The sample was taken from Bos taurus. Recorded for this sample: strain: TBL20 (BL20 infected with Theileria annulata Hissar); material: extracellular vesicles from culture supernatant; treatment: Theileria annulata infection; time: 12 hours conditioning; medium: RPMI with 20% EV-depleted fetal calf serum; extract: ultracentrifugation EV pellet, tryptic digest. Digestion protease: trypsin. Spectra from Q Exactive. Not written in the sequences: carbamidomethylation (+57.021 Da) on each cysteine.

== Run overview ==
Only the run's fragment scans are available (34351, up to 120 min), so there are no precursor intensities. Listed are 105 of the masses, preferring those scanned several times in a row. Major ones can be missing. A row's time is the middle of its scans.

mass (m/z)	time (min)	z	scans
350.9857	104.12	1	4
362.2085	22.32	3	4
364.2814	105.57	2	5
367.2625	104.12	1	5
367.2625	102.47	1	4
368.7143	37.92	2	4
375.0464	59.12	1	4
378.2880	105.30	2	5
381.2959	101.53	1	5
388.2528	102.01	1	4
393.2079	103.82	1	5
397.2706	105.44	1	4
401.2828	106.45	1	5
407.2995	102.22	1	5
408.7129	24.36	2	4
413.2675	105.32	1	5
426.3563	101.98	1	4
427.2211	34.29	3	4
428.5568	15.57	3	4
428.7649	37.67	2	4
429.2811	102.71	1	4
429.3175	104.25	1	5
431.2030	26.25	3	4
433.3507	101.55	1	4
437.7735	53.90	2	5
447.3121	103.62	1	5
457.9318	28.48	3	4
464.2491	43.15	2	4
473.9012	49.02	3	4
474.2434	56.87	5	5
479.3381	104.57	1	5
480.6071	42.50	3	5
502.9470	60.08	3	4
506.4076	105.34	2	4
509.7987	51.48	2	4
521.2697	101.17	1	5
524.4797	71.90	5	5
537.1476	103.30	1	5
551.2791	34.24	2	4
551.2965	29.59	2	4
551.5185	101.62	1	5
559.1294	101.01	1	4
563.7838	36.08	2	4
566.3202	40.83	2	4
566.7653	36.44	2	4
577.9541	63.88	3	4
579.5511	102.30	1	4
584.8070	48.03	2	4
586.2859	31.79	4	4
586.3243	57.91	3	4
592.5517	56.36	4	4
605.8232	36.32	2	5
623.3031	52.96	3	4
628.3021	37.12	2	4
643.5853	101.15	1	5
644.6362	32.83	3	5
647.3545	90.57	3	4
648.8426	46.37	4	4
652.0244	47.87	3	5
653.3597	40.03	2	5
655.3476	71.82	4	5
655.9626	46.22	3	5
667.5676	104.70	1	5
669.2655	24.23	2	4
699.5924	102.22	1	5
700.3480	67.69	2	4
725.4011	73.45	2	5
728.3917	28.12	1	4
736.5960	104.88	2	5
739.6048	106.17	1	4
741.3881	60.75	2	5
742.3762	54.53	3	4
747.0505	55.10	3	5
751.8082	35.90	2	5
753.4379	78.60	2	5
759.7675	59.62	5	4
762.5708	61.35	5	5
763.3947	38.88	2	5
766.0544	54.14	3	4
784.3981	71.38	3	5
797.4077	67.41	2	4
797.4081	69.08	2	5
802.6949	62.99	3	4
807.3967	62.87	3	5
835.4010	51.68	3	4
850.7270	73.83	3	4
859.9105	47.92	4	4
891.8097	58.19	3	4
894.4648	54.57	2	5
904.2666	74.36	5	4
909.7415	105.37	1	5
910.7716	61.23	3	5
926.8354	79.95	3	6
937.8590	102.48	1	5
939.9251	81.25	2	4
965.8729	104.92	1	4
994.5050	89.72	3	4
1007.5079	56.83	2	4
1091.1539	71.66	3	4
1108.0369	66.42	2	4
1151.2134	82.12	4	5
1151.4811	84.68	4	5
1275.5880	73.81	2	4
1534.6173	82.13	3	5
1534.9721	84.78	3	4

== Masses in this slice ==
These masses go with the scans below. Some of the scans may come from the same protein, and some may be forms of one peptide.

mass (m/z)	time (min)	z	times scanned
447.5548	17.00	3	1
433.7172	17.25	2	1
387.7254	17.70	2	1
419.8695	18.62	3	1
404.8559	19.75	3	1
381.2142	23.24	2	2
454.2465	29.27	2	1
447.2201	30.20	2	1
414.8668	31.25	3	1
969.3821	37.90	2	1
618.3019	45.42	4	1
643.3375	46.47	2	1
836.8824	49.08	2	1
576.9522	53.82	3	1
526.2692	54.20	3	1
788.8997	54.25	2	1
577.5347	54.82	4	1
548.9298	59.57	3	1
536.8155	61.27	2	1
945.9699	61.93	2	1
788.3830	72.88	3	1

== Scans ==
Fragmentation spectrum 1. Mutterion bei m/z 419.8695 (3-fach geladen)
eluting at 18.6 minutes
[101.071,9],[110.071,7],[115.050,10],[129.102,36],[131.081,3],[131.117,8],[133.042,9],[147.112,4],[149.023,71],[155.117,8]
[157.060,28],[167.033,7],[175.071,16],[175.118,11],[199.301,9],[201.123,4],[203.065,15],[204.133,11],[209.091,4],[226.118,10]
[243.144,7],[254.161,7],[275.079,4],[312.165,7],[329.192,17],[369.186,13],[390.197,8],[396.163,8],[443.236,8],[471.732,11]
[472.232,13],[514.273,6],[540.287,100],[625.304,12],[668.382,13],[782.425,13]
Labelled peaks:
| m/z | ion |
|---|---|
| 540.287 | y5+ |
| 329.192 | y3+ |
| 175.071 | a2+ |
| 203.065 | b2+ |
| 668.382 | y6+ |
| 782.425 | y7+ |
| 472.232 | y8++ 13C |
| 175.118 | y1+ |
| 471.732 | y8++ |
| 133.042 | immonium C(cam) |
| 443.236 | y4+ |
| 312.165 | y3-NH3+ |
| 243.144 | int NK |
| 275.079 | int CN |
Ranking:
1. SDLCNKPNPGR, probability 99%

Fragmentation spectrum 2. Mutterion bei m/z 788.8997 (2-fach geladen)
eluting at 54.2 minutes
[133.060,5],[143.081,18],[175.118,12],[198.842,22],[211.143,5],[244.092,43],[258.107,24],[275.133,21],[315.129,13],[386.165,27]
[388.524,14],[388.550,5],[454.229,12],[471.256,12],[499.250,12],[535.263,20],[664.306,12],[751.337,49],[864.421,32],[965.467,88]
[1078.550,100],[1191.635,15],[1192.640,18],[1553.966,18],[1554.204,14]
Labelled peaks:
| m/z | ion |
|---|---|
| 1078.550 | y9+ |
| 965.467 | y8+ |
| 751.337 | y6+ |
| 244.092 | int DQ |
| 864.421 | y7+ |
| 386.165 | b4+ |
| 258.107 | b3+ |
| 535.263 | y4+ |
| 143.081 | b2+ |
| 1192.640 | y10+ 13C |
| 1191.635 | y10+ |
| 315.129 | int ADQ |
| 664.306 | y5+ |
| 471.256 | a5+ |
| 175.118 | y1+ |
| 499.250 | b5+ |
Ranking:
1. AADQIITLSETVCR, probability 99%

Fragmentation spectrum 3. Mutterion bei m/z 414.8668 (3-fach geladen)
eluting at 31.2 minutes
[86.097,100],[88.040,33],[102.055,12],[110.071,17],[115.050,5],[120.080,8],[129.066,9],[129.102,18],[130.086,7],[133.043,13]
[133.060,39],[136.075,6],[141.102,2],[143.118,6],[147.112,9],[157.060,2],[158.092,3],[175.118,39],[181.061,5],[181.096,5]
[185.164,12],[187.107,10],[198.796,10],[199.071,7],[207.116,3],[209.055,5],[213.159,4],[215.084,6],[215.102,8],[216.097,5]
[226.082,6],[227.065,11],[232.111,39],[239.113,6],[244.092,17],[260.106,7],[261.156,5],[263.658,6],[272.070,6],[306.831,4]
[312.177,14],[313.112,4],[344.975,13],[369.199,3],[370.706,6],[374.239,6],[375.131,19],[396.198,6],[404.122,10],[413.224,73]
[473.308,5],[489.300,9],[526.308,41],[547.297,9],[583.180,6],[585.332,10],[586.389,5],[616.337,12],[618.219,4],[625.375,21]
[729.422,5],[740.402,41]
Labelled peaks:
| m/z | ion |
|---|---|
| 86.097 | immonium L/I |
| 413.224 | y3+ |
| 740.402 | y6+ |
| 526.308 | y4+ |
| 232.111 | int CV-CO |
| 175.118 | y1+ |
| 88.040 | a1+ |
| 625.375 | y5+ |
| 375.131 | int CVD |
| 244.092 | b2+ |
| 110.071 | immonium H |
| 312.177 | y2+ |
| 133.043 | immonium C(cam) |
| 185.164 | int VI-CO |
| 227.065 | b2-NH3+ |
| 187.107 | int VD-CO |
| 404.122 | b3+ |
| 215.102 | int VD |
| 260.106 | int CV |
| 226.082 | b2-H2O+ |
| 370.706 | y6++ |
| 239.113 | int TH |
| 396.198 | y3-NH3+ |
| 263.658 | y4++ |
| 216.097 | a2+ |
| 213.159 | int VI |
| 618.219 | b5+ |
| 158.092 | y1-NH3+ |
| 207.116 | y3++ |
Ranking:
1. DQCVDVITHR, probability 99%

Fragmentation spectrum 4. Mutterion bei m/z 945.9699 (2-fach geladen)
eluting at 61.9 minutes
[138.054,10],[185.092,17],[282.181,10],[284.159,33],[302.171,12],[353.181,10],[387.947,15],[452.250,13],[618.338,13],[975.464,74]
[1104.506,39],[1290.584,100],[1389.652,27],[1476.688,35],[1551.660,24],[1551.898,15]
Labelled peaks:
| m/z | ion |
|---|---|
| 1290.584 | y11+ |
| 975.464 | y9+ |
| 1104.506 | y10+ |
| 1476.688 | y13+ |
| 284.159 | b3-H2O+ |
| 1389.652 | y12+ |
| 185.092 | b2-H2O+ |
| 618.338 | y5+ |
| 302.171 | b3+ |
Ranking:
1. TTVLSVWEGGNEMNVVR, probability 90%

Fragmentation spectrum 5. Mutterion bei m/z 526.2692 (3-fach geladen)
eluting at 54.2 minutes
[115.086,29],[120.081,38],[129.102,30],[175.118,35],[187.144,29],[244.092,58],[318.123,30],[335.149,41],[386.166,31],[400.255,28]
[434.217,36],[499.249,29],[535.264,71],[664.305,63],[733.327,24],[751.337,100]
The same neutral mass as scan 2, in a different charge state and at about the same time. The peaks in common include that scan's b4+, b5+, y1+, y4+, y5+ and y6+.
Labelled peaks:
| m/z | ion |
|---|---|
| 751.337 | y6+ |
| 535.264 | y4+ |
| 664.305 | y5+ |
| 244.092 | int DQ |
| 335.149 | y2+ |
| 434.217 | y3+ |
| 175.118 | y1+ |
| 386.166 | b4+ |
| 318.123 | y2-NH3+ |
| 115.086 | a2+ |
| 499.249 | b5+ |
| 733.327 | y6-H2O+ |
Ranking:
1. AADQIITLSETVCR, probability 99%

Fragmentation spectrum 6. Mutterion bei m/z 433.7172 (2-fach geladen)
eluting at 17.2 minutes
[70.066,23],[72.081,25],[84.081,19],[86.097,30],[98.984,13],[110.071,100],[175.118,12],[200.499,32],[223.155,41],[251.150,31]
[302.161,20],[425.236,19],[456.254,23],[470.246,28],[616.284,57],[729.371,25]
Labelled peaks:
| m/z | ion |
|---|---|
| 110.071 | immonium H |
| 616.284 | y5+ |
| 223.155 | a2+ |
| 251.150 | b2+ |
| 86.097 | immonium L/I |
| 729.371 | y6+ |
| 70.066 | immonium P |
| 456.254 | y4+ |
| 175.118 | y1+ |
Ranking:
1. HLCPSPR, probability 99%

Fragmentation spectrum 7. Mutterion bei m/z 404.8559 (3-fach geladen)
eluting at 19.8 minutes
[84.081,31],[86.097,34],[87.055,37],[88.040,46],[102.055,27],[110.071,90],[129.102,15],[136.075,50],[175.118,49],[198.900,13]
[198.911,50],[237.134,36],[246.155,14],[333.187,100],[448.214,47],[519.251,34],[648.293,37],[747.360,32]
Labelled peaks:
| m/z | ion |
|---|---|
| 333.187 | y3+ |
| 110.071 | immonium H |
| 175.118 | y1+ |
| 448.214 | y4+ |
| 88.040 | immonium D |
| 648.293 | y6+ |
| 87.055 | a1+ |
| 237.134 | int VH |
| 519.251 | y5+ |
| 747.360 | y7+ |
| 102.055 | immonium E |
| 246.155 | y2+ |
Ranking:
1. NDVHVEADSAR, probability 99%

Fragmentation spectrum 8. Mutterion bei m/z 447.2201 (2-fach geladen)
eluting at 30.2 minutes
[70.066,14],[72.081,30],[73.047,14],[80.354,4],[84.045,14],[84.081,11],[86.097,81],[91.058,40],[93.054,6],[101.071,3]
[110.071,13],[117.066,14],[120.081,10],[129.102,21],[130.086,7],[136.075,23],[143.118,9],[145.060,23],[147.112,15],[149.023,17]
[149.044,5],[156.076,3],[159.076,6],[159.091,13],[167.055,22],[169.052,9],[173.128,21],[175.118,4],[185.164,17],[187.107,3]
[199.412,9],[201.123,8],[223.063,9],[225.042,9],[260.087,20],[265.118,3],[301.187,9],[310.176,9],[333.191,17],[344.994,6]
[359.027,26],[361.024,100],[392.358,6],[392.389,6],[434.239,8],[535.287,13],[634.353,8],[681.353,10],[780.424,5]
Labelled peaks:
| m/z | ion |
|---|---|
| 72.081 | immonium V |
| 145.060 | b2+ |
| 129.102 | y1-H2O+ |
| 260.087 | b3+ |
| 333.191 | y2+ |
| 147.112 | y1+ |
| 117.066 | a2+ |
| 159.091 | immonium W |
| 535.287 | y4+ |
| 84.081 | immonium K-NH3 |
| 434.239 | y3+ |
| 634.353 | y5+ |
| 130.086 | y1-NH3+ |
Ranking:
1. SGDVTTWK, probability 99%

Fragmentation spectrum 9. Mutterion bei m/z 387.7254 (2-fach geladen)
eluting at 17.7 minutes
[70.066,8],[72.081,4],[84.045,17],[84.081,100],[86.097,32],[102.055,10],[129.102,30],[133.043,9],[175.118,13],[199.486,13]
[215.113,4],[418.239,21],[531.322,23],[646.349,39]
Labelled peaks:
| m/z | ion |
|---|---|
| 84.081 | immonium K-NH3 |
| 646.349 | y6+ |
| 86.097 | immonium L/I |
| 531.322 | y5+ |
| 418.239 | y4+ |
| 175.118 | y1+ |
| 72.081 | immonium V |
| 215.113 | y2-NH3+ |
Ranking:
1. KDISVGR, probability 99%

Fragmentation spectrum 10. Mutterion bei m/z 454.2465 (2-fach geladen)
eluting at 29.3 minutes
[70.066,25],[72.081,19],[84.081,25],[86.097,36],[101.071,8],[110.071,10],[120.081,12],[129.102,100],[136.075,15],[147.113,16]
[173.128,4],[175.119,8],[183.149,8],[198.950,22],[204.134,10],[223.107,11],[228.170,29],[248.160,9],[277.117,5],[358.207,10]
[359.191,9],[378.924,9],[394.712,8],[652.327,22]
Labelled peaks: no ion series assigned
Ranking: none found

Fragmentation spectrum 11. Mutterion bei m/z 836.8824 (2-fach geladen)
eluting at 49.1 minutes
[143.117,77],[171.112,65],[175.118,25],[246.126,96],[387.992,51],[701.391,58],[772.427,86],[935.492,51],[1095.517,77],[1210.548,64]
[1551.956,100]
Labelled peaks:
| m/z | ion |
|---|---|
| 772.427 | y7+ |
| 143.117 | a2+ |
| 1095.517 | y9+ |
| 171.112 | b2+ |
| 1210.548 | y10+ |
| 701.391 | y6+ |
| 935.492 | y8+ |
| 175.118 | y1+ |
Ranking:
1. AVEYDCYAEQVVAR, probability 99%

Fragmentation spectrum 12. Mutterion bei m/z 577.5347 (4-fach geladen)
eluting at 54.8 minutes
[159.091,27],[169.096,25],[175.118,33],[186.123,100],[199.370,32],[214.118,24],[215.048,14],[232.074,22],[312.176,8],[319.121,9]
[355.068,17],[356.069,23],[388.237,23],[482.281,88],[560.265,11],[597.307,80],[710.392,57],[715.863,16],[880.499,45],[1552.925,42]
Labelled peaks:
| m/z | ion |
|---|---|
| 186.123 | a2+ |
| 482.281 | y4+ |
| 597.307 | y5+ |
| 710.392 | y6+ |
| 880.499 | y8+ |
| 175.118 | y1+ |
| 159.091 | immonium W |
| 214.118 | b2+ |
| 232.074 | int AC |
| 715.863 | y13++ |
| 312.176 | y2+ |
Ranking:
1. NVACWFVHNNGQGLIDGIHR, probability 90%

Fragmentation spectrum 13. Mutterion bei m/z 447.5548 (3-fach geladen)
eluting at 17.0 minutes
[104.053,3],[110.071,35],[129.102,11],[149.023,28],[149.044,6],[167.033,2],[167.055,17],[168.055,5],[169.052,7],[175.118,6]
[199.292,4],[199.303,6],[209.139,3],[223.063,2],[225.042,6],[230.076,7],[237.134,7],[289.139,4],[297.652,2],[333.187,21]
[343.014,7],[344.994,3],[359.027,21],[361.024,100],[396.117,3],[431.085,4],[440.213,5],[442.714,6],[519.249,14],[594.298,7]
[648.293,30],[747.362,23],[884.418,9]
Compared with scan 7, this peptide measures about 128.10 Da heavier. Shared peaks include scan 7's y1+, y3+, y5+, y6+ and y7+.
Labelled peaks:
| m/z | ion |
|---|---|
| 110.071 | immonium H |
| 648.293 | y6+ |
| 747.362 | y7+ |
| 333.187 | y3+ |
| 519.249 | y5+ |
| 884.418 | y8+ |
| 594.298 | b5+ |
| 175.118 | y1+ |
| 442.714 | y8++ |
| 440.213 | b4-NH3+ |
| 289.139 | b5-NH3++ |
| 297.652 | b5++ |
Ranking:
1. KNDVHVEADSAR, probability 99%

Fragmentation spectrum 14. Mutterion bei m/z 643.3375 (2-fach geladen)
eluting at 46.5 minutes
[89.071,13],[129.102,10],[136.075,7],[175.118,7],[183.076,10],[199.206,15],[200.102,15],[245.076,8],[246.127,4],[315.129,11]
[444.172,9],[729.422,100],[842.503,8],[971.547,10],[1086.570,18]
Labelled peaks:
| m/z | ion |
|---|---|
| 729.422 | y7+ |
| 1086.570 | y10+ |
| 200.102 | b2+ |
| 315.129 | b3+ |
| 971.547 | y9+ |
| 183.076 | b2-NH3+ |
| 444.172 | b4+ |
| 245.076 | int DE |
| 842.503 | y8+ |
| 175.118 | y1+ |
Ranking:
1. AQDEIPALSVSR, probability 90%

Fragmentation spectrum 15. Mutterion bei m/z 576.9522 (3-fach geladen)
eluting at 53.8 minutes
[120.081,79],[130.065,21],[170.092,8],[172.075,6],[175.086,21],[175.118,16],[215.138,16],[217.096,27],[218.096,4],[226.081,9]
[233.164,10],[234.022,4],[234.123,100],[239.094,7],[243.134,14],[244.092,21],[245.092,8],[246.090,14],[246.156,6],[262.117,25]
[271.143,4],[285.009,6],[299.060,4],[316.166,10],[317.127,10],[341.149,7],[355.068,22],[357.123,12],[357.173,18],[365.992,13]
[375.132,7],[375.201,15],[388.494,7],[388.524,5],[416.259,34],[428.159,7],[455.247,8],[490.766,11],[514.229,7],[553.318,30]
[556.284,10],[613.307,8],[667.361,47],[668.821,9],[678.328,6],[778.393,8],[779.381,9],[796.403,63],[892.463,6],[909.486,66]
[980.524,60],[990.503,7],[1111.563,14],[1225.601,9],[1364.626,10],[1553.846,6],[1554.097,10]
Labelled peaks:
| m/z | ion |
|---|---|
| 234.123 | a2+ |
| 120.081 | immonium F |
| 909.486 | y8+ |
| 796.403 | y7+ |
| 980.524 | y9+ |
| 667.361 | y6+ |
| 416.259 | y4+ |
| 553.318 | y5+ |
| 262.117 | b2+ |
| 244.092 | int EN |
| 357.173 | int LEN |
| 215.138 | int LE-CO |
| 175.118 | y1+ |
| 375.201 | b3+ |
| 243.134 | int LE |
| 1111.563 | y10+ |
| 246.090 | int NM |
| 357.123 | int ENM-H2O |
| 490.766 | y9++ |
| 316.166 | int MAL |
| 556.284 | y10++ |
| 317.127 | int NMA |
| 226.081 | int EN-H2O |
| 1225.601 | y11+ |
| 779.381 | y7-NH3+ |
| 668.821 | y12-H2O++ |
| 455.247 | y8++ |
| 245.092 | b2-NH3+ |
| 778.393 | y7-H2O+ |
| 613.307 | y11++ |
| 375.132 | int ENM |
| 892.463 | y8-NH3+ |
| 246.156 | y2+ |
| 218.096 | int NM-CO |
Ranking:
1. NFLENMALENHGLAR, probability 99%

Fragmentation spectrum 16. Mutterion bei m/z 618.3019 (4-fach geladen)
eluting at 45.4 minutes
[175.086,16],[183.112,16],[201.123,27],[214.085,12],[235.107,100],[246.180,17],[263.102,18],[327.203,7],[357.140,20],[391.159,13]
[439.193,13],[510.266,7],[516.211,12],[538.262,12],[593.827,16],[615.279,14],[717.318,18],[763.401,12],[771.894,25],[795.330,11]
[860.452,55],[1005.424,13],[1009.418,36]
Labelled peaks:
| m/z | ion |
|---|---|
| 235.107 | a2+ |
| 860.452 | y8+ |
| 771.894 | y15++ |
| 357.140 | int PGSD |
| 263.102 | b2+ |
| 246.180 | y2+ |
| 593.827 | y11++ |
| 615.279 | int PDATMV |
| 391.159 | b3+ |
| 439.193 | int SDVH |
| 516.211 | int PDATM |
| 763.401 | y7+ |
| 327.203 | int PTK |
Ranking:
1. DFQVSDVHPGSDPTKPDATMVVK, probability 90%

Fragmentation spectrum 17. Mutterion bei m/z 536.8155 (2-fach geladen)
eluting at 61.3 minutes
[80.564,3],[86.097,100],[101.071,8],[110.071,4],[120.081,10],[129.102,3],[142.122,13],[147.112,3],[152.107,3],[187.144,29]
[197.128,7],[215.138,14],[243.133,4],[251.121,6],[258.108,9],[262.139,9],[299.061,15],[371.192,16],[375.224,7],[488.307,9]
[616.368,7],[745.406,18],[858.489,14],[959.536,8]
Labelled peaks:
| m/z | ion |
|---|---|
| 86.097 | immonium L/I |
| 187.144 | a2+ |
| 745.406 | y6+ |
| 371.192 | int IEQ |
| 215.138 | b2+ |
| 858.489 | y7+ |
| 262.139 | y2+ |
| 488.307 | y4+ |
| 258.108 | int EQ |
| 101.071 | immonium Q |
| 959.536 | y8+ |
| 197.128 | b2-H2O+ |
| 616.368 | y5+ |
| 375.224 | y3+ |
| 243.133 | int IE |
| 147.112 | y1+ |
| 129.102 | y1-H2O+ |
Ranking:
1. LTIEQLLDK, probability 99%

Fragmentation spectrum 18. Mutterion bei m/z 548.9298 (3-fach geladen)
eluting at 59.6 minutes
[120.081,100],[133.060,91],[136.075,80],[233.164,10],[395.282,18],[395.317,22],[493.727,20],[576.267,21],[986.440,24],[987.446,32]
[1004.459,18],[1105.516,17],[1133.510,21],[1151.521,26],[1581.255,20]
Labelled peaks:
| m/z | ion |
|---|---|
| 120.081 | immonium F |
| 133.060 | y1+ |
| 136.075 | immonium Y |
| 1151.521 | b10+ |
| 986.440 | b9-H2O+ |
| 576.267 | b10++ |
| 1133.510 | b10-H2O+ |
| 493.727 | b9-H2O++ |
| 1004.459 | b9+ |
Ranking:
1. EPAHHDFLGFYVVN, probability 60%

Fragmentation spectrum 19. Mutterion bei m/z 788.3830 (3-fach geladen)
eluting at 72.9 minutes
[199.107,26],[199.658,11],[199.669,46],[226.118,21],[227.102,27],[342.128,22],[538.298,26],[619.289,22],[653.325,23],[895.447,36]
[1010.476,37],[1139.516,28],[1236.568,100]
Labelled peaks:
| m/z | ion |
|---|---|
| 1236.568 | y10+ |
| 1010.476 | y8+ |
| 895.447 | y7+ |
| 1139.516 | y9+ |
| 227.102 | int PE |
| 199.107 | int PE-CO |
| 538.298 | y4+ |
| 653.325 | y5+ |
| 342.128 | int PED |
| 226.118 | b2+ |
Ranking:
1. PQTGLSFLGPEPEDLEDLYSR, probability 90%

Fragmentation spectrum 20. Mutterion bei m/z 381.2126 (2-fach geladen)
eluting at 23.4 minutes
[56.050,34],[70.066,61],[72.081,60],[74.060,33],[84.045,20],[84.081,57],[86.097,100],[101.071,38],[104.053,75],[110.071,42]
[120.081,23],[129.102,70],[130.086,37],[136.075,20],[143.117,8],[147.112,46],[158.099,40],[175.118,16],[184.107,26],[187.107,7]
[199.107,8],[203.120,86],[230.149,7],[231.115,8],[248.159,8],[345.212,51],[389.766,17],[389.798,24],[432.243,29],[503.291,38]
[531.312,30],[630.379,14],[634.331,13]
Labelled peaks:
| m/z | ion |
|---|---|
| 203.120 | a2+ |
| 104.053 | immonium M |
| 129.102 | y1-H2O+ |
| 70.066 | immonium P |
| 72.081 | immonium V |
| 84.081 | immonium K-NH3 |
| 345.212 | y3+ |
| 147.112 | y1+ |
| 130.086 | y1-NH3+ |
| 74.060 | immonium T |
| 531.312 | y5+ |
| 432.243 | y4+ |
| 630.379 | y6+ |
| 199.107 | int PT |
| 248.159 | y2+ |
| 231.115 | b2+ |
| 230.149 | y2-H2O+ |
| 187.107 | int VS |
Ranking:
1. MVVSPTK, probability 99%

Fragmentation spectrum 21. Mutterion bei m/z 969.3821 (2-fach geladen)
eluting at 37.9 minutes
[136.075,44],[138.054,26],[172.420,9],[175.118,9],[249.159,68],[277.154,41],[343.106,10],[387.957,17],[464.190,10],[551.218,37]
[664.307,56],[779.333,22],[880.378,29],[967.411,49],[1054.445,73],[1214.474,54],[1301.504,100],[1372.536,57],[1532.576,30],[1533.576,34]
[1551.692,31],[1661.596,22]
Labelled peaks:
| m/z | ion |
|---|---|
| 1301.504 | y11+ |
| 1054.445 | y9+ |
| 249.159 | a2+ |
| 1372.536 | y12+ |
| 664.307 | y5+ |
| 1214.474 | y10+ |
| 967.411 | y8+ |
| 136.075 | immonium Y |
| 277.154 | b2+ |
| 551.218 | y4+ |
| 1533.576 | y13+ 13C |
| 1532.576 | y13+ |
| 880.378 | y7+ |
| 779.333 | y6+ |
| 1661.596 | y14+ |
| 464.190 | y3+ |
| 175.118 | y1+ |
Ranking:
1. YLECASCSSTDLSCER, probability 99%

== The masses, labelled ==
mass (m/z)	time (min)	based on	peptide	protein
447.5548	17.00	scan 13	KNDVHVEADSAR	SYNGR2
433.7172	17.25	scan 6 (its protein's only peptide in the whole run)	HLCPSPR	CD28 (rests on one peptide)
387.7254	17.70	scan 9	KDISVGR	ITIH3
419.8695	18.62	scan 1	SDLCNKPNPGR	PLAUR
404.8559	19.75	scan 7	NDVHVEADSAR	SYNGR2
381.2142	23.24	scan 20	MVVSPTK	NCL
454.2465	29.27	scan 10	no label	-
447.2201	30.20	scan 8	SGDVTTWK	ITIH3
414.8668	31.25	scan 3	DQCVDVITHR	PLAUR
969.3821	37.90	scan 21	YLECASCSSTDLSCER	PLAUR
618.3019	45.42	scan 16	DFQVSDVHPGSDPTKPDATMVVK	ITIH3
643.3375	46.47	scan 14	AQDEIPALSVSR	PSMC4
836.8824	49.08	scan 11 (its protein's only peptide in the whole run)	AVEYDCYAEQVVAR	SEMA4C (rests on one peptide)
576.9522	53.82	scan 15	NFLENMALENHGLAR	ITIH3
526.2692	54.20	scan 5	AADQIITLSETVCR	PLAUR
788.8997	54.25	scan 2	AADQIITLSETVCR	PLAUR
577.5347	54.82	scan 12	NVACWFVHNNGQGLIDGIHR	ITIH3
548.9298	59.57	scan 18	EPAHHDFLGFYVVN (uncertain)	ITIH3, if the peptide is right
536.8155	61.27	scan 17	LTIEQLLDK	ITIH3
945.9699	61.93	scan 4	TTVLSVWEGGNEMNVVR	PLAUR
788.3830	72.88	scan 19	PQTGLSFLGPEPEDLEDLYSR	PSMC4

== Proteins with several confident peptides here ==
- Scans 1, 2, 3, 4, 5 and 21: 5 peptides of Urokinase plasminogen activator surface receptor (PLAUR, Q05588). These scans cover residues 46-62, 79-103, 112-127 and 140-149 of its 330 residues.
- Scans 7 and 13: 2 peptides of Synaptogyrin-2 (SYNGR2, A7E3W5). These scans cover residues 135-146 of its 224 residues.
- Scans 8, 9, 12, 15, 16 and 17: 6 peptides of Inter-alpha-trypsin inhibitor heavy chain H3 (ITIH3, P56652). These scans cover residues 326-333, 434-448, 561-569, 819-841 and 857-883 of its 891 residues. Scan 18 may belong here too.
- Scans 14 and 19: 2 peptides of 26S proteasome regulatory subunit 6B (PSMC4, Q3T030). These scans cover residues 11-43 of its 418 residues.